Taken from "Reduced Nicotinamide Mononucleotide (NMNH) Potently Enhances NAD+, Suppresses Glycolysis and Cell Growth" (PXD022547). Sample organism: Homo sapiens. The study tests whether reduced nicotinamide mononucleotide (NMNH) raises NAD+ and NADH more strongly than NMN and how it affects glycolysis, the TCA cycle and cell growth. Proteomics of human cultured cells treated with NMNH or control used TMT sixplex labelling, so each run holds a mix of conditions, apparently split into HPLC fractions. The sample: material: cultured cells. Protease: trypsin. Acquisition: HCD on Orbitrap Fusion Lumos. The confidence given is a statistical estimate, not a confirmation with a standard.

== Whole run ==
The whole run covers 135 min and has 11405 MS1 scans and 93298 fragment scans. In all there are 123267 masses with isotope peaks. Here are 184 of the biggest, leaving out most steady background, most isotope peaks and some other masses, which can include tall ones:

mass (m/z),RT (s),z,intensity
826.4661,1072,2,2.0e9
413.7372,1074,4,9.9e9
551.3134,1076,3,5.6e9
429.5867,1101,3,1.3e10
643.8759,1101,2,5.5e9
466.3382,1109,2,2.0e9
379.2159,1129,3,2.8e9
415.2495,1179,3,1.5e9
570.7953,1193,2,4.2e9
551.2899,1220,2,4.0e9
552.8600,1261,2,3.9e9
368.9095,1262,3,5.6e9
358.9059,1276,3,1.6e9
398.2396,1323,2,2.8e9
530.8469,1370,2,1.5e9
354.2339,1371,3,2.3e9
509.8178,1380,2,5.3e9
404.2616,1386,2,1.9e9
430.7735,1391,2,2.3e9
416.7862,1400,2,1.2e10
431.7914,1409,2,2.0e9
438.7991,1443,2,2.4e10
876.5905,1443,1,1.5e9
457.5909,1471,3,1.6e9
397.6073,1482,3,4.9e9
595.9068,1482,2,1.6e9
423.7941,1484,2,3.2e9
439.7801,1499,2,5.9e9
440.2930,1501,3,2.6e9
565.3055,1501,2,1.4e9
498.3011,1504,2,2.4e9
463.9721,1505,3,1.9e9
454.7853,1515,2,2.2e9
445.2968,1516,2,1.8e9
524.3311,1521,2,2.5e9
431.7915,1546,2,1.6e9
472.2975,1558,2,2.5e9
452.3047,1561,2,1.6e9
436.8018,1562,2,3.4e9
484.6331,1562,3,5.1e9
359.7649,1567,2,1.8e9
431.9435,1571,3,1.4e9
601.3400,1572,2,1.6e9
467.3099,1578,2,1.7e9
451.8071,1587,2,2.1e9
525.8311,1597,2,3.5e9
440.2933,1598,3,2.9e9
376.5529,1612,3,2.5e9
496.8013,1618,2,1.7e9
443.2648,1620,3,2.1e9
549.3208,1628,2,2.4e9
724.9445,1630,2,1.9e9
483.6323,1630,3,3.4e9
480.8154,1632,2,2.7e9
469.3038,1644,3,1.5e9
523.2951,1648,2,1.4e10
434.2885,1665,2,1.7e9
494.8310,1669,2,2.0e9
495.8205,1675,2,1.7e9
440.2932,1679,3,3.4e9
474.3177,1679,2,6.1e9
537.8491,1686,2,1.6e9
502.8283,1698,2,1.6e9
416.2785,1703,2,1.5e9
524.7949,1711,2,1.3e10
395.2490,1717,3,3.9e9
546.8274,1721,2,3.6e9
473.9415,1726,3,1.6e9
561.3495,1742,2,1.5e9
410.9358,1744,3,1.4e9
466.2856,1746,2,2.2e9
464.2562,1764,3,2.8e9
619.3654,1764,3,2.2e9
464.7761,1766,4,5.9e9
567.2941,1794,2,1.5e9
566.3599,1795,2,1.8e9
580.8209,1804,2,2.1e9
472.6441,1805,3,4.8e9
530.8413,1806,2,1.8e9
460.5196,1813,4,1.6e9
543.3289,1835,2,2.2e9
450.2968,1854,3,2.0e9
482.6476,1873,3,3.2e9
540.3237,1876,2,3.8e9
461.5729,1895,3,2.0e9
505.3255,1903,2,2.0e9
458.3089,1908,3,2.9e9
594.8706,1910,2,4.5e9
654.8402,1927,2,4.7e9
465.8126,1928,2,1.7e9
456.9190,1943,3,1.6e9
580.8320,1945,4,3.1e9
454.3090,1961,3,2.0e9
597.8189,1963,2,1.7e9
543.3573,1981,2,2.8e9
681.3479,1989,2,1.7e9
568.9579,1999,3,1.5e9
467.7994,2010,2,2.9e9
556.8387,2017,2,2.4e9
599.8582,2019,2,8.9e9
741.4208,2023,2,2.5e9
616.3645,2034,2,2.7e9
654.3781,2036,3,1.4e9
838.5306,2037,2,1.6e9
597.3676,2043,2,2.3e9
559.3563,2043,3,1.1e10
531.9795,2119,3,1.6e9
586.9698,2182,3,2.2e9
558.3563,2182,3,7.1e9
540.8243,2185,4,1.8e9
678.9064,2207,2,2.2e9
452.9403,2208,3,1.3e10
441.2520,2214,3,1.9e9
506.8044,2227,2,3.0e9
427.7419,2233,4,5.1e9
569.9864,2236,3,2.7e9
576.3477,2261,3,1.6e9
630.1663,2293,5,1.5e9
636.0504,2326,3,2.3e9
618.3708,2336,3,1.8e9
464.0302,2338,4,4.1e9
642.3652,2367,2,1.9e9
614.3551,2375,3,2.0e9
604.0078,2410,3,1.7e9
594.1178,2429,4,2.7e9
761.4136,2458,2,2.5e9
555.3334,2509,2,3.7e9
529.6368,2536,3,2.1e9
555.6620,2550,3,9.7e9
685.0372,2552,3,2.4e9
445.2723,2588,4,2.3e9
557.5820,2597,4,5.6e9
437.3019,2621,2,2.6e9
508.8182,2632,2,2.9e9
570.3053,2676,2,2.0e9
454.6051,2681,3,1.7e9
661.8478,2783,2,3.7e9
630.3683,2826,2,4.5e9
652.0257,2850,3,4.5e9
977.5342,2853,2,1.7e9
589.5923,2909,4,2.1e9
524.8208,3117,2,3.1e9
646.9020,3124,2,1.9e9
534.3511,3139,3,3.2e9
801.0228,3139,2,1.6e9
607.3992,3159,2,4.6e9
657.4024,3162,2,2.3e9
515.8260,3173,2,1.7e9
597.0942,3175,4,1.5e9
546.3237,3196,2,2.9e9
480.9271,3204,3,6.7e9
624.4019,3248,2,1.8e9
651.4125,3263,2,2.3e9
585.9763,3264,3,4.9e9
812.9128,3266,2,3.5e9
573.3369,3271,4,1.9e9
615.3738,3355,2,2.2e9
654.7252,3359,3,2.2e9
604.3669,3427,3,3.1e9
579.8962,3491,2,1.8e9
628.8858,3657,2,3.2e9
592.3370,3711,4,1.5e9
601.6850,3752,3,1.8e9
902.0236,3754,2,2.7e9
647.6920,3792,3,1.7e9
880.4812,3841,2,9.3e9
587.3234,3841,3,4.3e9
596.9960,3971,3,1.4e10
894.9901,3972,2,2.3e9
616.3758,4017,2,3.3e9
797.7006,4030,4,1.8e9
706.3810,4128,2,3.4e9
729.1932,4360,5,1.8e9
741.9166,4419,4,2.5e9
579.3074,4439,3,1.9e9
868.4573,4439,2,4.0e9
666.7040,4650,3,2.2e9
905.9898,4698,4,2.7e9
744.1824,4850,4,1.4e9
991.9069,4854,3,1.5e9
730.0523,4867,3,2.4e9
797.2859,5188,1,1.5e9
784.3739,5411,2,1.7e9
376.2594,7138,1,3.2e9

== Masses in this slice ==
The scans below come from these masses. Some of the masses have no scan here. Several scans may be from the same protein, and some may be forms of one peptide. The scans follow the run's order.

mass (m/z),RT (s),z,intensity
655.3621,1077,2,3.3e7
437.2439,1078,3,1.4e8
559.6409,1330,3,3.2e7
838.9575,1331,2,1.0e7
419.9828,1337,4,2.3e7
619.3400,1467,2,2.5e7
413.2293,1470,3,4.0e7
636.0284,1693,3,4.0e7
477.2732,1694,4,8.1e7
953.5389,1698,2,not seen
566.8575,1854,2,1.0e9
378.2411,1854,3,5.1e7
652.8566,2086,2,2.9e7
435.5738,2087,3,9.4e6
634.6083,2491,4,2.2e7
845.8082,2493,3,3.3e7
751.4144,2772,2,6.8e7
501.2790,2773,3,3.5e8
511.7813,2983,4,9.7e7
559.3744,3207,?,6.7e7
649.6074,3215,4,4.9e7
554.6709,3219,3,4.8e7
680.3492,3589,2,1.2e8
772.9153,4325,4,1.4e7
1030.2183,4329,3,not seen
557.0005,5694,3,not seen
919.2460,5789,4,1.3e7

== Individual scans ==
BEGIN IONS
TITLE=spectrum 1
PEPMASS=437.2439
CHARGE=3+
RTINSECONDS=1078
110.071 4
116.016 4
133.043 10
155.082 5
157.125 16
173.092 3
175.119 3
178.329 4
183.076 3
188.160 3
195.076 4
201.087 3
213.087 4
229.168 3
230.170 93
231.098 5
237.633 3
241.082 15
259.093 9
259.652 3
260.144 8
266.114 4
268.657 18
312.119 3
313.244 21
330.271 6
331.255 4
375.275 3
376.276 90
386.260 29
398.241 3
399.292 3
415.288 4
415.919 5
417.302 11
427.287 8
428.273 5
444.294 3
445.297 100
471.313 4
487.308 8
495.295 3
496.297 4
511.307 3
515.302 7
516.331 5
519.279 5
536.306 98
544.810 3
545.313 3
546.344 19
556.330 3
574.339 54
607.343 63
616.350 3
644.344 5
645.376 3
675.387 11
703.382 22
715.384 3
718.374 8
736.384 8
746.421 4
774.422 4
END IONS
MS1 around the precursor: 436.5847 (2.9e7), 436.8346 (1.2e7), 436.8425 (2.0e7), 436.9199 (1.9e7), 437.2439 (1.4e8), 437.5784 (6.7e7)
Candidates, best first: {"SK(tmt)EEAC(cam)K(tmt)": "98%"}
What each peak is:
m/z 133.043: Imm-C(cam)
m/z 173.092: internal EA-CO
m/z 183.076: internal EA-H2O
m/z 201.087: internal EA
m/z 230.170: intact tag
m/z 231.098: internal EE-CO
m/z 241.082: internal EE-H2O
m/z 259.093: internal EE
m/z 260.144: y2-NH3++
m/z 268.657: y2++
m/z 376.276: y1
m/z 417.302: a2
m/z 427.287: b2-H2O
m/z 428.273: b2-NH3
m/z 445.297: b2
m/z 487.308: internal K(tmt)E
m/z 519.279: y2-NH3
m/z 536.306: y2
m/z 546.344: a3
m/z 556.330: b3-H2O
m/z 574.339: b3
m/z 607.343: y3
m/z 616.350: internal K(tmt)EE
m/z 675.387: a4
m/z 703.382: b4
m/z 718.374: y4-H2O
m/z 736.384: y4
m/z 746.421: a5
m/z 774.422: b5

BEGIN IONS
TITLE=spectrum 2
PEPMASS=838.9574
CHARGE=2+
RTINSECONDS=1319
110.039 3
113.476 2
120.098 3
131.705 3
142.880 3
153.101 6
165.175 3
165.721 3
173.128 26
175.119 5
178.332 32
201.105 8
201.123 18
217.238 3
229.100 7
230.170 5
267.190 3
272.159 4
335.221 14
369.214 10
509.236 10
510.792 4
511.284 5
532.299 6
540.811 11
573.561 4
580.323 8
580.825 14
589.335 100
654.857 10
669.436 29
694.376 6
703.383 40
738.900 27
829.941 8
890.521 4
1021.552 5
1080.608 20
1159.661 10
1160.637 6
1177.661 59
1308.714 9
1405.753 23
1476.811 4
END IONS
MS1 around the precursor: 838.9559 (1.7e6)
Candidates, best first: {"TVAPMPPAQDHK(tmt)R": "99%"}
What each peak is:
m/z 173.128: a2
m/z 175.119: y1
m/z 201.105: internal PM-CO
m/z 201.123: b2
m/z 229.100: internal PM
m/z 230.170: intact tag
m/z 272.159: b3
m/z 369.214: b4
m/z 509.236: internal PPAQD
m/z 532.299: y7-NH3++
m/z 540.811: y7++
m/z 580.323: y8-H2O++
m/z 580.825: y8-NH3++
m/z 589.335: y8++
m/z 654.857: y9++
m/z 669.436: y3
m/z 694.376: y10-H2O++
m/z 703.383: y10++
m/z 738.900: y11++
m/z 829.941: precursor-H2O++
m/z 1080.608: y7
m/z 1159.661: y8-H2O
m/z 1160.637: y8-NH3
m/z 1177.661: y8
m/z 1308.714: y9
m/z 1405.753: y10
m/z 1476.811: y11

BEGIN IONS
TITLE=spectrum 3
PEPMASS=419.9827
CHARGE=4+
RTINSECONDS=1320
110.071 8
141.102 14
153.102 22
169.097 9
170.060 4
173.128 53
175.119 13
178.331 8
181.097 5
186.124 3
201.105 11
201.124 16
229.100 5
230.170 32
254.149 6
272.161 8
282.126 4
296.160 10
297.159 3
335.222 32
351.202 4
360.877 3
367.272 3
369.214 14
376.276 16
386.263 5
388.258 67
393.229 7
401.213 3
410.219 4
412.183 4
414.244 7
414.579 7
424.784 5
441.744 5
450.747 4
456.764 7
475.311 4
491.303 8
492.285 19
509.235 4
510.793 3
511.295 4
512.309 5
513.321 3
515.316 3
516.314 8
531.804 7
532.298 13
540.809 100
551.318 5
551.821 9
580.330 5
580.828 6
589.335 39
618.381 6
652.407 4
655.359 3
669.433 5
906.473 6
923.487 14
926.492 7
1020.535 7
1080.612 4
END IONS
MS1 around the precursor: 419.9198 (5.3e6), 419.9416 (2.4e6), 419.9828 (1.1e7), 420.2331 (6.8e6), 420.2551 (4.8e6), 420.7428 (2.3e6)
Same neutral mass as scan 2, at another charge and at about the same time. Recurring here: that scan's b2, b3, b4, y1, y3, y7, y7++ and y8++.
Candidates, best first: {"TVAPMPPAQDHK(tmt)R": "99%"}
What each peak is:
m/z 110.071: Imm-H
m/z 141.102: internal AP-CO
m/z 169.097: internal AP
m/z 173.128: a2
m/z 175.119: y1
m/z 201.105: internal PM-CO
m/z 201.124: b2
m/z 229.100: internal PM
m/z 230.170: intact tag
m/z 254.149: b3-H2O
m/z 272.161: b3
m/z 335.222: y3++
m/z 351.202: b4-H2O
m/z 360.877: y7+++
m/z 369.214: b4
m/z 393.229: y8+++
m/z 412.183: internal PAQD
m/z 456.764: y5++
m/z 492.285: y6++
m/z 509.235: internal PPAQD
m/z 531.804: y7-H2O++
m/z 532.298: y7-NH3++
m/z 540.809: y7++
m/z 580.330: y8-H2O++
m/z 580.828: y8-NH3++
m/z 589.335: y8++
m/z 652.407: y3-NH3
m/z 669.433: y3
m/z 1080.612: y7

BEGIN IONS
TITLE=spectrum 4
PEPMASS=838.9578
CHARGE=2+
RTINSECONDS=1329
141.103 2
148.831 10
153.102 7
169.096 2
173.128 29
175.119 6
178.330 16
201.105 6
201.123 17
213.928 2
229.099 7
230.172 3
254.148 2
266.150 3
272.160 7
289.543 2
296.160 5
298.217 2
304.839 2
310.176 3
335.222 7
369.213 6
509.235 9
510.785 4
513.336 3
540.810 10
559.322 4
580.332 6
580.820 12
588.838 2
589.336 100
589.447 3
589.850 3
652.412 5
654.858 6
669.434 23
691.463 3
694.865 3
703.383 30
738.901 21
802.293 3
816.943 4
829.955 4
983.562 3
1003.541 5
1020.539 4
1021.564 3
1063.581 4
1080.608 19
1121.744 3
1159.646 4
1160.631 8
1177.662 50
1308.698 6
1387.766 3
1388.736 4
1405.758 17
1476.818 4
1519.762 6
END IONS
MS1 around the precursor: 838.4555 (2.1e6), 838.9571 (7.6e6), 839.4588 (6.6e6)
The same neutral mass as scan 3, at another charge and at about the same time. The peaks in common include scan 3's b2, b3, b4, y1, y3, y7, y7++ and y8++.
Candidates, best first: {"TVAPMPPAQDHK(tmt)R": "99%"}
What each peak is:
m/z 141.103: internal AP-CO
m/z 169.096: internal AP
m/z 173.128: a2
m/z 175.119: y1
m/z 201.105: internal PM-CO
m/z 201.123: b2
m/z 229.099: internal PM
m/z 230.172: intact tag
m/z 254.148: b3-H2O
m/z 266.150: internal PPA
m/z 272.160: b3
m/z 369.213: b4
m/z 509.235: internal PPAQD
m/z 540.810: y7++
m/z 580.332: y8-H2O++
m/z 580.820: y8-NH3++
m/z 589.336: y8++
m/z 652.412: y3-NH3
m/z 654.858: y9++
m/z 669.434: y3
m/z 694.865: y10-NH3++
m/z 703.383: y10++
m/z 738.901: y11++
m/z 829.955: precursor-H2O++
m/z 983.562: y6
m/z 1063.581: y7-NH3
m/z 1080.608: y7
m/z 1159.646: y8-H2O
m/z 1160.631: y8-NH3
m/z 1177.662: y8
m/z 1308.698: y9
m/z 1388.736: y10-NH3
m/z 1405.758: y10

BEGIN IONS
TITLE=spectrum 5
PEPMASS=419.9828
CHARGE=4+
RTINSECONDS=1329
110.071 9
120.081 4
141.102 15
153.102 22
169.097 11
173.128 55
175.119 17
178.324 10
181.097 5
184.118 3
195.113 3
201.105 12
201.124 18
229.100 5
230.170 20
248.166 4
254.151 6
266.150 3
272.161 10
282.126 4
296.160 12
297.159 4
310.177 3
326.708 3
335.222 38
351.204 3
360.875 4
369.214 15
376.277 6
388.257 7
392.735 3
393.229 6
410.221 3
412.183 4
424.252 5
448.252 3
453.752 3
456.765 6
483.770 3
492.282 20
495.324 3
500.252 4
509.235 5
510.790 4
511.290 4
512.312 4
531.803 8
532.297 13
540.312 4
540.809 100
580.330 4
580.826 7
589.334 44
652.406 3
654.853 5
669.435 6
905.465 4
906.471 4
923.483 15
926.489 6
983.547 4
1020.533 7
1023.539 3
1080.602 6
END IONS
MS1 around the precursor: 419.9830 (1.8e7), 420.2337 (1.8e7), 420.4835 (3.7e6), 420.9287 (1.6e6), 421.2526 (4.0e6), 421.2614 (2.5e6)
Same precursor as scan 3 and at about the same time. Shared peaks include that scan's y3++, y5++, y6++, y7, y7++, y7+++, y8++ and y8+++.
Candidates, best first: {"TVAPMPPAQDHK(tmt)R": "99%"}
What each peak is:
m/z 110.071: Imm-H
m/z 141.102: internal AP-CO
m/z 169.097: internal AP
m/z 173.128: a2
m/z 175.119: y1
m/z 195.113: internal PP
m/z 201.105: internal PM-CO
m/z 201.124: b2
m/z 229.100: internal PM
m/z 230.170: intact tag
m/z 254.151: b3-H2O
m/z 266.150: internal PPA
m/z 272.161: b3
m/z 326.708: y3-NH3++
m/z 335.222: y3++
m/z 351.204: b4-H2O
m/z 360.875: y7+++
m/z 369.214: b4
m/z 392.735: y4++
m/z 393.229: y8+++
m/z 412.183: internal PAQD
m/z 448.252: y5-NH3++
m/z 456.765: y5++
m/z 483.770: y6-NH3++
m/z 492.282: y6++
m/z 495.324: internal HK(tmt)
m/z 500.252: b5
m/z 509.235: internal PPAQD
m/z 531.803: y7-H2O++
m/z 532.297: y7-NH3++
m/z 540.809: y7++
m/z 580.330: y8-H2O++
m/z 580.826: y8-NH3++
m/z 589.334: y8++
m/z 652.406: y3-NH3
m/z 654.853: y9++
m/z 669.435: y3
m/z 1080.602: y7

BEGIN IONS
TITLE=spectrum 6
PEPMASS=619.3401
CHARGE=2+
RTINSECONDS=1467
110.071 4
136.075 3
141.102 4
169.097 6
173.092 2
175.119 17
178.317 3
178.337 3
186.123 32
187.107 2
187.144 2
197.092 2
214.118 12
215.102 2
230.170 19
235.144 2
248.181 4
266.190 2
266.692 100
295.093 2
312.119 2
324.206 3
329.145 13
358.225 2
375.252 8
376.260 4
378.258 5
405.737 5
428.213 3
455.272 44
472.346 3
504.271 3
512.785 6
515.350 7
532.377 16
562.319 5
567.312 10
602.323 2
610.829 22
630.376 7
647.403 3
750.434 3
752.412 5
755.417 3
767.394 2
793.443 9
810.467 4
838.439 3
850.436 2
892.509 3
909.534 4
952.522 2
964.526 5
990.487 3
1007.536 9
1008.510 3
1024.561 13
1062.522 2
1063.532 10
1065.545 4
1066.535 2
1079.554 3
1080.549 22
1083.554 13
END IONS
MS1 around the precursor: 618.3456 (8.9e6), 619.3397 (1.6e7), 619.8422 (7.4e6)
Candidates, best first: {"NVDVYDK(tmt)R": "99%"}
What each peak is:
m/z 136.075: Imm-Y
m/z 175.119: y1
m/z 186.123: a2
m/z 187.107: internal VD-CO
m/z 197.092: b2-NH3
m/z 214.118: b2
m/z 215.102: internal VD
m/z 230.170: intact tag
m/z 312.119: b3-NH3
m/z 329.145: b3
m/z 405.737: y4++
m/z 428.213: b4
m/z 455.272: y5++
m/z 504.271: y6-NH3++
m/z 512.785: y6++
m/z 515.350: y2-NH3
m/z 532.377: y2
m/z 562.319: y7++
m/z 610.829: precursor-NH3++
m/z 630.376: y3-NH3
m/z 647.403: y3
m/z 793.443: y4-NH3
m/z 810.467: y4
m/z 892.509: y5-NH3
m/z 909.534: y5
m/z 1007.536: y6-NH3
m/z 1024.561: y6

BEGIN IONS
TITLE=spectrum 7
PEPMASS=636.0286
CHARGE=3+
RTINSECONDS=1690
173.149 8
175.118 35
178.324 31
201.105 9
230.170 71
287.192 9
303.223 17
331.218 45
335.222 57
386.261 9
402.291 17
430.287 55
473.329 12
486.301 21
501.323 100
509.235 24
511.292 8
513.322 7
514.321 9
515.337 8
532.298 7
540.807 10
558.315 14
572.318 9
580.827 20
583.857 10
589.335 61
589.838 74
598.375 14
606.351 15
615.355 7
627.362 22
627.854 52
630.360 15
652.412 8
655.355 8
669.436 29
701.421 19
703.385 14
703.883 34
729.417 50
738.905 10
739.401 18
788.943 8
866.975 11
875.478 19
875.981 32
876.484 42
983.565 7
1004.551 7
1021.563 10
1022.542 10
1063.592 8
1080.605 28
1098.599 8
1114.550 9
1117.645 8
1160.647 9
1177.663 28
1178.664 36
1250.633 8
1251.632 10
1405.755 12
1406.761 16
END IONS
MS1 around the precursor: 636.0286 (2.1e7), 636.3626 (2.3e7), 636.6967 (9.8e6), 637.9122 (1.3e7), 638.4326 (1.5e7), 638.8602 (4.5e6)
Against scan 5, the neutral mass is about 229.16 Da heavier. Recurring here: scan 5's y1, y3, y3++, y7, y7++ and y8++. Moved by the same mass: that scan's b2 to 430.287, b3 to 501.323, b4 to 598.375, b5 to 729.417.
Candidates, best first: {"(tmt)-TVAPMPPAQDHK(tmt)R": "99%"}
What each peak is:
m/z 175.118: y1
m/z 230.170: intact tag
m/z 303.223: a1
m/z 331.218: b1
m/z 335.222: y3++
m/z 402.291: a2
m/z 430.287: b2
m/z 473.329: a3
m/z 501.323: b3
m/z 509.235: internal PPAQD
m/z 532.298: y7-NH3++
m/z 540.807: y7++
m/z 580.827: y8-NH3++
m/z 589.335: y8++
m/z 589.838: y8++ iso1
m/z 598.375: b4
m/z 652.412: y3-NH3
m/z 669.436: y3
m/z 701.421: a5
m/z 703.385: y10++
m/z 729.417: b5
m/z 738.905: y11++
m/z 983.565: y6
m/z 1063.592: y7-NH3
m/z 1080.605: y7
m/z 1160.647: y8-NH3
m/z 1177.663: y8
m/z 1178.664: y8 iso1
m/z 1405.755: y10
m/z 1406.761: y10 iso1

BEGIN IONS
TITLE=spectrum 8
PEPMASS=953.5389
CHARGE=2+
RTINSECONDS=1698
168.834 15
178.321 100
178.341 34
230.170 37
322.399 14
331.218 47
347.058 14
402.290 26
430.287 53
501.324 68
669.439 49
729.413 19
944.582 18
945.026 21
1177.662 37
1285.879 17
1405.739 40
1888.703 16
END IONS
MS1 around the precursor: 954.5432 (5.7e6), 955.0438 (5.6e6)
Same neutral mass as scan 7, in a different charge state and at about the same time. The peaks in common include scan 7's b1, b2, b3, b5, y3 and y8.
Candidates, best first: {"(tmt)-TVAPMPPAQDHK(tmt)R": "90%"}
What each peak is:
m/z 230.170: intact tag
m/z 331.218: b1
m/z 402.290: a2
m/z 430.287: b2
m/z 501.324: b3
m/z 669.439: y3
m/z 729.413: b5
m/z 945.026: precursor-NH3++
m/z 1177.662: y8

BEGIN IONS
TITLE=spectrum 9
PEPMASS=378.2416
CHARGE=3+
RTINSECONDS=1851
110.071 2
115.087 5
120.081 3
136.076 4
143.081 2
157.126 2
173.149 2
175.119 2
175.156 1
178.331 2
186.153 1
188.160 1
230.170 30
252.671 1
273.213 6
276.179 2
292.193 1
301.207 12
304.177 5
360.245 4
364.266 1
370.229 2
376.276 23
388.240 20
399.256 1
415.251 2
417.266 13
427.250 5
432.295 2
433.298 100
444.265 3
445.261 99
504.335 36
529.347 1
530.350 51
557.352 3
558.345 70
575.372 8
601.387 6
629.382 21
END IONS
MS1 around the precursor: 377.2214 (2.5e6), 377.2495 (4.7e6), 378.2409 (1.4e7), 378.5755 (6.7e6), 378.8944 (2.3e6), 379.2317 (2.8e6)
Candidates, best first: {"(tmt)-ASGLAAGK(tmt)": "99%"}
What each peak is:
m/z 115.087: internal AA-CO
m/z 143.081: internal AA
m/z 230.170: intact tag
m/z 252.671: y3++
m/z 273.213: a1
m/z 301.207: b1
m/z 360.245: a2
m/z 370.229: b2-H2O
m/z 376.276: y1
m/z 388.240: b2
m/z 417.266: a3
m/z 427.250: b3-H2O
m/z 433.298: y2
m/z 445.261: b3
m/z 504.335: y3
m/z 530.350: a4
m/z 558.345: b4
m/z 575.372: y4
m/z 601.387: a5
m/z 629.382: b5

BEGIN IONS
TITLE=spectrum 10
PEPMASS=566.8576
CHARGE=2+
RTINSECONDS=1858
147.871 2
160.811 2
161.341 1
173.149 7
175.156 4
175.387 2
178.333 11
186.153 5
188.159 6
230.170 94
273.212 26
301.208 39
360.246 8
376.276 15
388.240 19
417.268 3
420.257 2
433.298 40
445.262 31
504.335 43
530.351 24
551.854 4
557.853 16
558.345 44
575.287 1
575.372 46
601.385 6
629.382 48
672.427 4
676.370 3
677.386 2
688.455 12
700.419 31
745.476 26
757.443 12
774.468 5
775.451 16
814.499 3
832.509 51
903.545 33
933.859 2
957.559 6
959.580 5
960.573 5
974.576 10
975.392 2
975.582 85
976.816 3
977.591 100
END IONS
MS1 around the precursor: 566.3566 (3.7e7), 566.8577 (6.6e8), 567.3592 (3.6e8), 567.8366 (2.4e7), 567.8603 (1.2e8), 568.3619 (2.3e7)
The same neutral mass as scan 9, in a different charge state and at about the same time. Recurring here: that scan's b2, b3, b4, b5, y1, y2, y3 and y4.
Candidates, best first: {"(tmt)-ASGLAAGK(tmt)": "99%"}
What each peak is:
m/z 230.170: intact tag
m/z 273.212: a1
m/z 301.208: b1
m/z 360.246: a2
m/z 376.276: y1
m/z 388.240: b2
m/z 417.268: a3
m/z 433.298: y2
m/z 445.262: b3
m/z 504.335: y3
m/z 530.351: a4
m/z 557.853: precursor-H2O++
m/z 558.345: b4
m/z 575.372: y4
m/z 601.385: a5
m/z 629.382: b5
m/z 672.427: a6
m/z 688.455: y5
m/z 700.419: b6
m/z 745.476: y6
m/z 757.443: b7
m/z 814.499: y7-H2O
m/z 832.509: y7

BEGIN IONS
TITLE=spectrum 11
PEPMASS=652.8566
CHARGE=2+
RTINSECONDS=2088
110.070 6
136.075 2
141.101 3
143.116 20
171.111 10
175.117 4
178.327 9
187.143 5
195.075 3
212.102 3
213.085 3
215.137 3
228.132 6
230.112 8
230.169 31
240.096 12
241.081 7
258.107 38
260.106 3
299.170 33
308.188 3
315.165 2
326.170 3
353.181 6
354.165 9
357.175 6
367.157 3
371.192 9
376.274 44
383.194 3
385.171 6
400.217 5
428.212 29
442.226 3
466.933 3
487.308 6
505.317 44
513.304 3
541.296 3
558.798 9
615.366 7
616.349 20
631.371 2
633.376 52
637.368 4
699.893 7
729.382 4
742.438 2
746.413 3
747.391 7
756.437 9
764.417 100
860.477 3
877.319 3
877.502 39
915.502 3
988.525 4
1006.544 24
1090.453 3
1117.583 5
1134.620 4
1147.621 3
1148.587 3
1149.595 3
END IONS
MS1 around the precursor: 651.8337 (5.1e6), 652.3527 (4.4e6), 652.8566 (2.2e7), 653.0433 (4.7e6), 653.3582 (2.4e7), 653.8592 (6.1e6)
Candidates, best first: {"AVQEIMQEK(tmt)": "99%"}
What each peak is:
m/z 143.116: a2
m/z 171.111: b2
m/z 228.132: internal VQ
m/z 230.112: internal QE-CO
m/z 230.169: intact tag
m/z 240.096: internal QE-H2O
m/z 258.107: internal QE
m/z 260.106: internal MQ
m/z 299.170: b3
m/z 353.181: internal QEI-H2O
m/z 357.175: internal VQE
m/z 371.192: internal QEI
m/z 376.274: y1
m/z 400.217: a4
m/z 428.212: b4
m/z 487.308: y2-H2O
m/z 505.317: y2
m/z 513.304: a5
m/z 541.296: b5
m/z 558.798: y7-H2O++
m/z 615.366: y3-H2O
m/z 616.349: y3-NH3
m/z 633.376: y3
m/z 746.413: y4-H2O
m/z 747.391: y4-NH3
m/z 764.417: y4
m/z 860.477: y5-NH3
m/z 877.502: y5
m/z 988.525: y6-H2O
m/z 1006.544: y6
m/z 1117.583: y7-NH3

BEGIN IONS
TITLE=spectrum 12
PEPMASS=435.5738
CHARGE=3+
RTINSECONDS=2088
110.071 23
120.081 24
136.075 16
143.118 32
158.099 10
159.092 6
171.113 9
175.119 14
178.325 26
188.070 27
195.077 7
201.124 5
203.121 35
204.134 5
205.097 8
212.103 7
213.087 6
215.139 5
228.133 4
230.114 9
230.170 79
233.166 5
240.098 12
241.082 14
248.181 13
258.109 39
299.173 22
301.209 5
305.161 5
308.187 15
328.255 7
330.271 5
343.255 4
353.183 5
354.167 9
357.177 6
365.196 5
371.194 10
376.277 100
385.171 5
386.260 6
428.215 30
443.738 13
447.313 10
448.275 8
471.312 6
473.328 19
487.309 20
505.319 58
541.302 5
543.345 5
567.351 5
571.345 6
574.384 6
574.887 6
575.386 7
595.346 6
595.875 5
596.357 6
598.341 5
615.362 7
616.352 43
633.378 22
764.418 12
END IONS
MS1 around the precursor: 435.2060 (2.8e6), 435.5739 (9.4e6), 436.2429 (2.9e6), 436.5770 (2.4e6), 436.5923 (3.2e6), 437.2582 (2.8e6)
The same neutral mass as scan 11, in a different charge state and at about the same time. The peaks in common include that scan's b2, b3, b4, b5, y1, y2, y3 and y4.
Candidates, best first: {"AVQEIMQEK(tmt)": "99%"}
What each peak is:
m/z 143.118: a2
m/z 171.113: b2
m/z 230.170: intact tag
m/z 299.173: b3
m/z 308.187: y3-H2O++
m/z 353.183: internal QEI-H2O
m/z 357.177: internal VQE
m/z 371.194: internal QEI
m/z 376.277: y1
m/z 428.215: b4
m/z 487.309: y2-H2O
m/z 505.319: y2
m/z 541.302: b5
m/z 615.362: y3-H2O
m/z 616.352: y3-NH3
m/z 633.378: y3
m/z 764.418: y4

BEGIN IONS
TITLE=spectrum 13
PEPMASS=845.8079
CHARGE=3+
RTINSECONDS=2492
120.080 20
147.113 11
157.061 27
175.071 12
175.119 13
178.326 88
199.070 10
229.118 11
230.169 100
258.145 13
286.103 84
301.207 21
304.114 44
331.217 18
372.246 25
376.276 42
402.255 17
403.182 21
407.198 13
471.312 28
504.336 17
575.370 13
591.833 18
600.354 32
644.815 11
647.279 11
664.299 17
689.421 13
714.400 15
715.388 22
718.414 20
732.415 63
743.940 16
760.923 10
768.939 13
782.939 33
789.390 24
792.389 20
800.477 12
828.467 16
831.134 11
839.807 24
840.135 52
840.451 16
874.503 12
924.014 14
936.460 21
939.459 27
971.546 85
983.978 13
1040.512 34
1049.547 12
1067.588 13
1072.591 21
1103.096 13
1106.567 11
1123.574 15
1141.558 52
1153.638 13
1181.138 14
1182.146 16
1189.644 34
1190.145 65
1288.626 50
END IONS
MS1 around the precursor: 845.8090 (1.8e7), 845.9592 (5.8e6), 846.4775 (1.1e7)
Candidates, best first: {"(tmt)-TAGNSEFLGK(tmt)TPGQNAQK(tmt)": "99%"}
What each peak is:
m/z 120.080: Imm-F
m/z 230.169: intact tag
m/z 331.217: b1
m/z 376.276: y1
m/z 402.255: b2
m/z 504.336: y2
m/z 575.370: y3
m/z 689.421: y4
m/z 732.415: b10++
m/z 743.940: y10++
m/z 782.939: b11++
m/z 789.390: b6
m/z 800.477: y11++
m/z 839.807: precursor-H2O+++
m/z 840.135: precursor-NH3+++
m/z 874.503: y6
m/z 924.014: b14++
m/z 936.460: b7
m/z 971.546: y7
m/z 1049.547: b8
m/z 1067.588: y16++
m/z 1072.591: y8
m/z 1103.096: y17++
m/z 1106.567: b9

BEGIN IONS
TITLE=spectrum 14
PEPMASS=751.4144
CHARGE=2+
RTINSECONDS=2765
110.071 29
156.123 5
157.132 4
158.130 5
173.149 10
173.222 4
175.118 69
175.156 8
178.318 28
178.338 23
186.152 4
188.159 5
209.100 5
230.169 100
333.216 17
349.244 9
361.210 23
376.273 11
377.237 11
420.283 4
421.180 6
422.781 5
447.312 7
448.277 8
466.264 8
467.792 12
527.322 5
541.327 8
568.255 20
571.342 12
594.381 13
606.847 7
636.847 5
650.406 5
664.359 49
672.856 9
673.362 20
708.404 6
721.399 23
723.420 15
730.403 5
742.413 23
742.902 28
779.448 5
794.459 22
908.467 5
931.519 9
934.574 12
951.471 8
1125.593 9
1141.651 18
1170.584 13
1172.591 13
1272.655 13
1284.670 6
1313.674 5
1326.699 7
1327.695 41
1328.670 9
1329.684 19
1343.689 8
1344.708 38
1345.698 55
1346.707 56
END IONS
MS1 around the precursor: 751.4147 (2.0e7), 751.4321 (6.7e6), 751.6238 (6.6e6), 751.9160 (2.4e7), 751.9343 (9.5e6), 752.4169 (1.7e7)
Candidates, best first: {"(tmt)-FAK(tmt)EFMDR": "95%"}
What each peak is:
m/z 175.118: y1
m/z 230.169: intact tag
m/z 349.244: a1
m/z 377.237: b1
m/z 420.283: a2
m/z 421.180: y3
m/z 448.277: b2
m/z 467.792: b4++
m/z 541.327: b5++
m/z 568.255: y4
m/z 606.847: b6++
m/z 664.359: b7++
m/z 742.413: precursor-H2O++
m/z 742.902: precursor-NH3++
m/z 934.574: b4
m/z 1125.593: y7
m/z 1327.695: b7

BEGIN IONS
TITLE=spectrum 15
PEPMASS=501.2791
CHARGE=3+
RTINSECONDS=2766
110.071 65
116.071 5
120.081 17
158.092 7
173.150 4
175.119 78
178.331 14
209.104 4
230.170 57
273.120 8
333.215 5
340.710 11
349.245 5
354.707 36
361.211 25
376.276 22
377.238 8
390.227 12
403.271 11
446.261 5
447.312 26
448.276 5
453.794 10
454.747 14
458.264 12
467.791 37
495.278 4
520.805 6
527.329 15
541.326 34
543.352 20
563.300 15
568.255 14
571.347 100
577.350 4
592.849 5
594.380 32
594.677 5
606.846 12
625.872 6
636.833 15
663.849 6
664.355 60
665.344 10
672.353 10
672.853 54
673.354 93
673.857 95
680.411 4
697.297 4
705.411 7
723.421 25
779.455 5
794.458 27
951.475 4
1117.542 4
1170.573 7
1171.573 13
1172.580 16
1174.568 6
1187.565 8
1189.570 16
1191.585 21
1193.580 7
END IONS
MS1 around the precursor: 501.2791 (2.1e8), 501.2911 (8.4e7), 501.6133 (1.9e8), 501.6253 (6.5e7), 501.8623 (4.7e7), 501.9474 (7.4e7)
The same neutral mass as scan 14, in a different charge state and at about the same time. Recurring here: scan 14's b1, b2, b4++, b5++, b6++, b7++, y1 and y4.
Candidates, best first: {"(tmt)-FAK(tmt)EFMDR": "99%"}
What each peak is:
m/z 120.081: Imm-F
m/z 158.092: y1-NH3
m/z 175.119: y1
m/z 230.170: intact tag
m/z 273.120: y2-NH3
m/z 349.245: a1
m/z 377.238: b1
m/z 403.271: b3++
m/z 448.276: b2
m/z 467.791: b4++
m/z 495.278: precursor-H2O+++
m/z 541.326: b5++
m/z 563.300: y7++
m/z 568.255: y4
m/z 606.846: b6++
m/z 664.355: b7++
m/z 697.297: y5
m/z 705.411: internal AK(tmt)EF

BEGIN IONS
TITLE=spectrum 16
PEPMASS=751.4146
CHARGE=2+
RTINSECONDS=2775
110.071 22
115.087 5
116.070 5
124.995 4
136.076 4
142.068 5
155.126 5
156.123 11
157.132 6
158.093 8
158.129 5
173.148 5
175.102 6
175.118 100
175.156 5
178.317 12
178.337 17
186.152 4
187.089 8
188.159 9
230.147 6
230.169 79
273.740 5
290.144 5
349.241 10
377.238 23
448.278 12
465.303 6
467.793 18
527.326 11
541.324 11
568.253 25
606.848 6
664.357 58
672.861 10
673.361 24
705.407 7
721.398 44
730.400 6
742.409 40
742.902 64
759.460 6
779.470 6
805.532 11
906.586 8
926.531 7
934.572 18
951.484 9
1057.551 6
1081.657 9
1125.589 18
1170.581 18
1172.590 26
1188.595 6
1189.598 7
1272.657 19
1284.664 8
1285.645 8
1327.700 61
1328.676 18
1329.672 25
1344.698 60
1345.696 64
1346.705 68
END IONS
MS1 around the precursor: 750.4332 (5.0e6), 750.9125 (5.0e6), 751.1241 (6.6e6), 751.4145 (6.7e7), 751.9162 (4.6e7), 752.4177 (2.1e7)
Same precursor as scan 14 and at about the same time. Shared peaks include that scan's b4++, b5++, b6++, b7, b7++, y1, y4 and y7.
Candidates, best first: {"(tmt)-FAK(tmt)EFMDR": "99%"}
What each peak is:
m/z 158.093: y1-NH3
m/z 175.118: y1
m/z 230.169: intact tag
m/z 290.144: y2
m/z 349.241: a1
m/z 377.238: b1
m/z 448.278: b2
m/z 467.793: b4++
m/z 541.324: b5++
m/z 568.253: y4
m/z 606.848: b6++
m/z 664.357: b7++
m/z 705.407: internal AK(tmt)EF
m/z 742.409: precursor-H2O++
m/z 742.902: precursor-NH3++
m/z 805.532: b3
m/z 934.572: b4
m/z 1125.589: y7
m/z 1327.700: b7

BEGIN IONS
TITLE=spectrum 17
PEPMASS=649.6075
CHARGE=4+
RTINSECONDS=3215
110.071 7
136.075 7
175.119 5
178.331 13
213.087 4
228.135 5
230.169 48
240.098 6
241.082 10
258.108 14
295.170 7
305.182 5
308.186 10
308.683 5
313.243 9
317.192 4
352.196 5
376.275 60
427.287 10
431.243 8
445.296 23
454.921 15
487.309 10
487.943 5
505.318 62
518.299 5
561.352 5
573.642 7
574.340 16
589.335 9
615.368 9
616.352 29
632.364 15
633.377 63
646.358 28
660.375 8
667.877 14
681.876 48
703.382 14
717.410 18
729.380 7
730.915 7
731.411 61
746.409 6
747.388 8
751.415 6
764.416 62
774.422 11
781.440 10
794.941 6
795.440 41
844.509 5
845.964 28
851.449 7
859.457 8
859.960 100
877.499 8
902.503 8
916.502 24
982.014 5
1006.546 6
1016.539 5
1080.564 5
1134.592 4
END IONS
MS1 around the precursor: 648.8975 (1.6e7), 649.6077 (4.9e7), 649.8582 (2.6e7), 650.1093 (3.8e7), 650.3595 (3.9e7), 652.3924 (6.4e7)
Against scan 1, the neutral mass is about 1285.69 Da heavier. Shared peaks include that scan's b2, b3, b4, b5 and y1.
Candidates, best first: {"SK(tmt)EEAC(cam)K(tmt)AVQEIMQEK(tmt)": "99%"}
What each peak is:
m/z 228.135: internal VQ
m/z 230.169: intact tag
m/z 240.098: internal QE-H2O
m/z 258.108: internal QE
m/z 308.186: y3-H2O++
m/z 308.683: y3-NH3++
m/z 317.192: y3++
m/z 352.196: b4++
m/z 376.275: y1
m/z 427.287: b2-H2O
m/z 431.243: b7+++
m/z 445.296: b2
m/z 454.921: b8+++
m/z 487.309: y2-H2O
m/z 487.943: b9+++
m/z 505.318: y2
m/z 518.299: internal C(cam)K(tmt)
m/z 573.642: b11+++
m/z 574.340: b3
m/z 589.335: internal AC(cam)K(tmt)
m/z 615.368: y3-H2O
m/z 616.352: y3-NH3
m/z 633.377: y3
m/z 646.358: b7++
m/z 660.375: internal AC(cam)K(tmt)A
m/z 681.876: b8++
m/z 703.382: b4
m/z 731.411: b9++
m/z 746.409: y4-H2O
m/z 747.388: y4-NH3
m/z 764.416: y4
m/z 774.422: b5
m/z 795.440: b10++
m/z 851.449: b11-NH3++
m/z 859.960: b11++
m/z 877.499: y5
m/z 902.503: y11-H2O++
m/z 916.502: b12++
m/z 1006.546: y6

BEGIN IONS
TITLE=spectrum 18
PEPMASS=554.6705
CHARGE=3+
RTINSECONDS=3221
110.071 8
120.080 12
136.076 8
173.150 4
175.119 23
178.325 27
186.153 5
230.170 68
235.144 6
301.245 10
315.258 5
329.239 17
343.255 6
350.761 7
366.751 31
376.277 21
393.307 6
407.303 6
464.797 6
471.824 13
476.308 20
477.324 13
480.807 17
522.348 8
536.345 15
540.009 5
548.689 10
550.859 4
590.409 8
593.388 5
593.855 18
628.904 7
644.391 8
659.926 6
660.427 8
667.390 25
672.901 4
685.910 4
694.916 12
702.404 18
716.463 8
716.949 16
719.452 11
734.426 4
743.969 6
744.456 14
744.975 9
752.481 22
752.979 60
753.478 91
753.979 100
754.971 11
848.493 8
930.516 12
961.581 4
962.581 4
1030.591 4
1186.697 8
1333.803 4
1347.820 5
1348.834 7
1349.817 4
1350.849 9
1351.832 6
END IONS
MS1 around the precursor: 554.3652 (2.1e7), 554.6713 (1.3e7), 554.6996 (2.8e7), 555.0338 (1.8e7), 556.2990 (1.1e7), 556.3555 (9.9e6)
Candidates, best first: {"(tmt)-VFPEIDK(tmt)TVR": "99%"}
What each peak is:
m/z 120.080: Imm-F
m/z 175.119: y1
m/z 230.170: intact tag
m/z 301.245: a1
m/z 329.239: b1
m/z 366.751: y4++
m/z 476.308: b2
m/z 480.807: y6++
m/z 593.855: y8++
m/z 644.391: b7++
m/z 667.390: y9++
m/z 685.910: b8-H2O++
m/z 694.916: b8++
m/z 702.404: b4
m/z 744.456: b9++
m/z 930.516: b6
m/z 1186.697: y8
Probable second peptide in the scan: (tmt)-LK(tmt)LEELTK(tmt) [z=3] - y1 376.277, y2 477.324, y3 590.409, y4 719.452, y5 848.493, y6 961.581

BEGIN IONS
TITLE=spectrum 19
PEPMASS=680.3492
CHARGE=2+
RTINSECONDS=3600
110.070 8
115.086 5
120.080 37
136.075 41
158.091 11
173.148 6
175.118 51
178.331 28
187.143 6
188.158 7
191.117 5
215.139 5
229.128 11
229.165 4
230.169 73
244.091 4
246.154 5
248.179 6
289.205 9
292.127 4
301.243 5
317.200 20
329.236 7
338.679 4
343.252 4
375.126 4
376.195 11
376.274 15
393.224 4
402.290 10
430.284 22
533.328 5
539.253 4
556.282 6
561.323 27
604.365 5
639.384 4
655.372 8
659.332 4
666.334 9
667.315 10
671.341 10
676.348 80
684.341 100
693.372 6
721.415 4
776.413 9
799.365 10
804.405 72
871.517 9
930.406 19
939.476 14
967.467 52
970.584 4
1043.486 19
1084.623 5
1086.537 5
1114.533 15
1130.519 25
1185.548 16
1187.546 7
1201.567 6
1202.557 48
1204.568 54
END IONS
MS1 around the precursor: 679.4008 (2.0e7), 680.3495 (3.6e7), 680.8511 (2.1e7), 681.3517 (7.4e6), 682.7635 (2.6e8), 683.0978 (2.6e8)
Candidates, best first: {"(tmt)-SLMDQYFAR": "99%"}
What each peak is:
m/z 120.080: Imm-F
m/z 136.075: Imm-Y
m/z 158.091: y1-NH3
m/z 175.118: y1
m/z 229.128: y2-NH3
m/z 230.169: intact tag
m/z 244.091: internal DQ
m/z 246.154: y2
m/z 289.205: a1
m/z 292.127: internal QY
m/z 317.200: b1
m/z 376.195: y3-NH3
m/z 393.224: y3
m/z 402.290: a2
m/z 430.284: b2
m/z 533.328: a3
m/z 539.253: y4-NH3
m/z 556.282: y4
m/z 561.323: b3
m/z 667.315: y5-NH3
m/z 671.341: precursor-H2O++
m/z 676.348: b4
m/z 684.341: y5
m/z 776.413: a5
m/z 799.365: y6
m/z 804.405: b5
m/z 930.406: y7
m/z 939.476: a6
m/z 967.467: b6
m/z 1043.486: y8
m/z 1086.537: a7
m/z 1114.533: b7

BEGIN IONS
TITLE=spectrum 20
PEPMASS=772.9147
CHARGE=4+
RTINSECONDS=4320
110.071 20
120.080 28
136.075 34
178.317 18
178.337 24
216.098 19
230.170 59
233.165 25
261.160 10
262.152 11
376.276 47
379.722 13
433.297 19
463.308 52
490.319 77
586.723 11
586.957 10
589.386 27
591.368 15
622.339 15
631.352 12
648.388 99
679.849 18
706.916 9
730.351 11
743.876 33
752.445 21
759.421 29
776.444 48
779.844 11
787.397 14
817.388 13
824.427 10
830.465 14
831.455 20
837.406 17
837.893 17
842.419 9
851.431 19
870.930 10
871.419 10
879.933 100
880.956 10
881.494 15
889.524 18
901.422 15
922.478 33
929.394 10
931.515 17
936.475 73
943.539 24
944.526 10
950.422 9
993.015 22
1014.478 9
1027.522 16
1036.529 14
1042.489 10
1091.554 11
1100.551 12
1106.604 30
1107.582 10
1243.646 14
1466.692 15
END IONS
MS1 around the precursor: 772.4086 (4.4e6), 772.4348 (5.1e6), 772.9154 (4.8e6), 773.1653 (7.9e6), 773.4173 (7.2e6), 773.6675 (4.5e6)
Candidates, best first: {"(tmt)-SQGLSQLYHN(deam)QSQGLLSQLQGQSK(tmt)": "90%"}
What each peak is:
m/z 110.071: Imm-H
m/z 136.075: Imm-Y
m/z 216.098: internal SQ
m/z 230.170: intact tag
m/z 376.276: y1
m/z 379.722: y5-H2O++
m/z 463.308: y2
m/z 591.368: y3
m/z 622.339: b9++
m/z 631.352: y4-NH3
m/z 648.388: y4
m/z 679.849: b10++
m/z 743.876: b11++
m/z 759.421: y5-NH3
m/z 776.444: y5
m/z 787.397: b12++
m/z 830.465: b6
m/z 842.419: b13-H2O++
m/z 851.431: b13++
m/z 870.930: b14-H2O++
m/z 871.419: b14-NH3++
m/z 879.933: b14++
m/z 889.524: y6
m/z 936.475: b15++
m/z 943.539: b7
m/z 993.015: b16++
m/z 1027.522: b17-H2O++
m/z 1036.529: b17++
m/z 1091.554: b18-H2O++
m/z 1100.551: b18++
m/z 1106.604: b8
m/z 1243.646: b9

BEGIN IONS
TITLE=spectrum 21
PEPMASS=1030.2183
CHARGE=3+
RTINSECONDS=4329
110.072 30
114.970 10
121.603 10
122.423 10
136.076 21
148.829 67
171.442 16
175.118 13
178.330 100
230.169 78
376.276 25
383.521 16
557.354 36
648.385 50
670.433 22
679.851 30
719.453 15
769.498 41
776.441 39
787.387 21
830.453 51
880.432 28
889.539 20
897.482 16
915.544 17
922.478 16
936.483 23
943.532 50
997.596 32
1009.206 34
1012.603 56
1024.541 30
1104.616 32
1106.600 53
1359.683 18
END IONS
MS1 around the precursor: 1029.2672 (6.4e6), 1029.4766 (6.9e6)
The same neutral mass as scan 20, in a different charge state and at about the same time. Recurring here: that scan's b8, b10++, b12++, b15++, y1, y4, y5 and y6.
Candidates, best first: {"(tmt)-SQGLSQLYHN(deam)QSQGLLSQLQGQSK(tmt)": "85%", "something else": "15%"}
What each peak is:
m/z 110.072: Imm-H
m/z 136.076: Imm-Y
m/z 230.169: intact tag
m/z 376.276: y1
m/z 648.385: y4
m/z 679.851: b10++
m/z 776.441: y5
m/z 787.387: b12++
m/z 830.453: b6
m/z 889.539: y6
m/z 915.544: a7
m/z 936.483: b15++
m/z 943.532: b7
m/z 1024.541: precursor-NH3+++
m/z 1104.616: y8
m/z 1106.600: b8

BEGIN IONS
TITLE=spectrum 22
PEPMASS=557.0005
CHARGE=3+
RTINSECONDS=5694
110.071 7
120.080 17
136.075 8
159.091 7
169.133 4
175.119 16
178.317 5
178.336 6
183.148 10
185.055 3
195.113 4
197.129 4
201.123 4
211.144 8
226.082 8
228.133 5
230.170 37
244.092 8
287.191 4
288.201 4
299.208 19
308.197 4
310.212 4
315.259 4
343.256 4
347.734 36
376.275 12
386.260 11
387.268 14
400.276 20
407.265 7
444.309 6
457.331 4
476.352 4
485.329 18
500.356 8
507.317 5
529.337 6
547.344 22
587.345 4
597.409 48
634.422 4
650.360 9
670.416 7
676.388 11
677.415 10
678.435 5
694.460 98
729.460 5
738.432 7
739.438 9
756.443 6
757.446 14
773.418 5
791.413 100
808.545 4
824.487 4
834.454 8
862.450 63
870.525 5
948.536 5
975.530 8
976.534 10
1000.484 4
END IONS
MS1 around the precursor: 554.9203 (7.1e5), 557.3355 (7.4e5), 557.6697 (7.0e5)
Candidates, best first: {"(tmt)-GLFEDALPPIVLR": "99%"}
What each peak is:
m/z 120.080: Imm-F
m/z 175.119: y1
m/z 183.148: internal LP-CO
m/z 195.113: internal PP
m/z 211.144: internal LP
m/z 230.170: intact tag
m/z 287.191: b1
m/z 288.201: y2
m/z 299.208: y5++
m/z 308.197: internal LPP
m/z 310.212: internal PIV
m/z 347.734: y6++
m/z 387.268: y3
m/z 400.276: b2
m/z 407.265: internal PPIV
m/z 500.356: y4
m/z 529.337: b3-H2O
m/z 547.344: b3
m/z 597.409: y5
m/z 676.388: b4
m/z 694.460: y6
m/z 791.413: b5
m/z 834.454: a6
m/z 862.450: b6
m/z 975.530: b7
m/z 976.534: b7 iso1

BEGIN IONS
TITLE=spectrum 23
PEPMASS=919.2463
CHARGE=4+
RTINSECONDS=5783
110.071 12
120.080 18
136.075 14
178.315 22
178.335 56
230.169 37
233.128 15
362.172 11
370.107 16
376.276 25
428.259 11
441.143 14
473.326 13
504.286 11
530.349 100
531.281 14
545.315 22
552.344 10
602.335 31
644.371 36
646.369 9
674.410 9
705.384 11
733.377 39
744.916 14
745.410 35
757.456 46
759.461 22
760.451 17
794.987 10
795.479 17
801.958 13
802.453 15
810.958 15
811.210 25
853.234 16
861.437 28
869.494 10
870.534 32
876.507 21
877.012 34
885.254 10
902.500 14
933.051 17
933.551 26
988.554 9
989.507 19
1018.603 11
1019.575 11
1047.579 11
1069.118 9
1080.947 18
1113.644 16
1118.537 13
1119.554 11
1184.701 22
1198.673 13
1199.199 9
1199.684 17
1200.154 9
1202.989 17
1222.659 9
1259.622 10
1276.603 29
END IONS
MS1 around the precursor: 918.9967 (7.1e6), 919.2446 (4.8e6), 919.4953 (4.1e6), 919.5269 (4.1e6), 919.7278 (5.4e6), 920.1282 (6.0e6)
Candidates, best first: {"(tmt)-TVDGMQQEGTPYTGILYAGIMLTK(tmt)N(deam)GPK(tmt) with an M+2 precursor": "90%"}
What each peak is:
m/z 136.075: Imm-Y
m/z 230.169: intact tag
m/z 362.172: internal TPY
m/z 376.276: y1
m/z 473.326: y2
m/z 530.349: y3
m/z 545.315: b3
m/z 552.344: y6++
m/z 602.335: b4
m/z 674.410: y8++
m/z 705.384: a5
m/z 733.377: b5
m/z 759.461: y10++
m/z 794.987: y11++
m/z 861.437: b6
m/z 876.507: y12++
m/z 877.012: y12++ iso1
m/z 933.051: y13++
m/z 933.551: y13++ iso1
m/z 1118.537: b8
m/z 1198.673: y18++
m/z 1276.603: b10

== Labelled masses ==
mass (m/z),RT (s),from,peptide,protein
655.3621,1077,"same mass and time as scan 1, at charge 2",SK(tmt)EEAC(cam)K(tmt),GART
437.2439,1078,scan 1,SK(tmt)EEAC(cam)K(tmt),GART
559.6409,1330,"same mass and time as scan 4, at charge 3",TVAPMPPAQDHK(tmt)R,GART
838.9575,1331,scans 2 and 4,TVAPMPPAQDHK(tmt)R,GART
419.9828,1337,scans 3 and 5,TVAPMPPAQDHK(tmt)R,GART
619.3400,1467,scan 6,NVDVYDK(tmt)R,EIF4G2
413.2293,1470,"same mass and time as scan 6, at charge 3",NVDVYDK(tmt)R,EIF4G2
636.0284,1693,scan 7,(tmt)-TVAPMPPAQDHK(tmt)R,GART
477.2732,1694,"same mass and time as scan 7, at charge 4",(tmt)-TVAPMPPAQDHK(tmt)R,GART
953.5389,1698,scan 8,(tmt)-TVAPMPPAQDHK(tmt)R,GART
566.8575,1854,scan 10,(tmt)-ASGLAAGK(tmt),GART
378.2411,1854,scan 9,(tmt)-ASGLAAGK(tmt),GART
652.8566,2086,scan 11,AVQEIMQEK(tmt),GART
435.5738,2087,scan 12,AVQEIMQEK(tmt),GART
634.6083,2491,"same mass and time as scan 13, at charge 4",(tmt)-TAGNSEFLGK(tmt)TPGQNAQK(tmt),EIF4G2
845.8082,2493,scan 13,(tmt)-TAGNSEFLGK(tmt)TPGQNAQK(tmt),EIF4G2
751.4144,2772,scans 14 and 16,(tmt)-FAK(tmt)EFMDR,GART
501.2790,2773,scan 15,(tmt)-FAK(tmt)EFMDR,GART
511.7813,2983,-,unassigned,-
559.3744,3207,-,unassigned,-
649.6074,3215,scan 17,SK(tmt)EEAC(cam)K(tmt)AVQEIMQEK(tmt),GART
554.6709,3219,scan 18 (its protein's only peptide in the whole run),(tmt)-VFPEIDK(tmt)TVR,DUS1L (rests on one peptide)
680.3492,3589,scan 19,(tmt)-SLMDQYFAR,EIF4G2
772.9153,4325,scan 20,(tmt)-SQGLSQLYHN(deam)QSQGLLSQLQGQSK(tmt),EIF4G2
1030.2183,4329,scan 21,(tmt)-SQGLSQLYHN(deam)QSQGLLSQLQGQSK(tmt),EIF4G2
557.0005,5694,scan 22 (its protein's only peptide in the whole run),(tmt)-GLFEDALPPIVLR,WHR1 (rests on one peptide)
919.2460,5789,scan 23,(tmt)-TVDGMQQEGTPYTGILYAGIMLTK(tmt)N(deam)GPK(tmt) with an M+2 precursor,GART

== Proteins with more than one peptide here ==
- Scans 1, 2, 3, 4, 5, 7, 8, 9, 10, 11, 12, 14, 15, 16, 17 and 23: 7 peptides of Trifunctional purine biosynthetic protein adenosine-3 (GART, P22102). These scans cover residues 109-116, 149-156, 163-178, 208-220 and 258-285 of its 1010 residues.
- Scans 6, 13, 19, 20 and 21: 4 peptides of Eukaryotic translation initiation factor 4 gamma 2 (EIF4G2, P78344). These scans cover residues 32-49, 181-188, 272-280 and 432-455 of its 907 residues.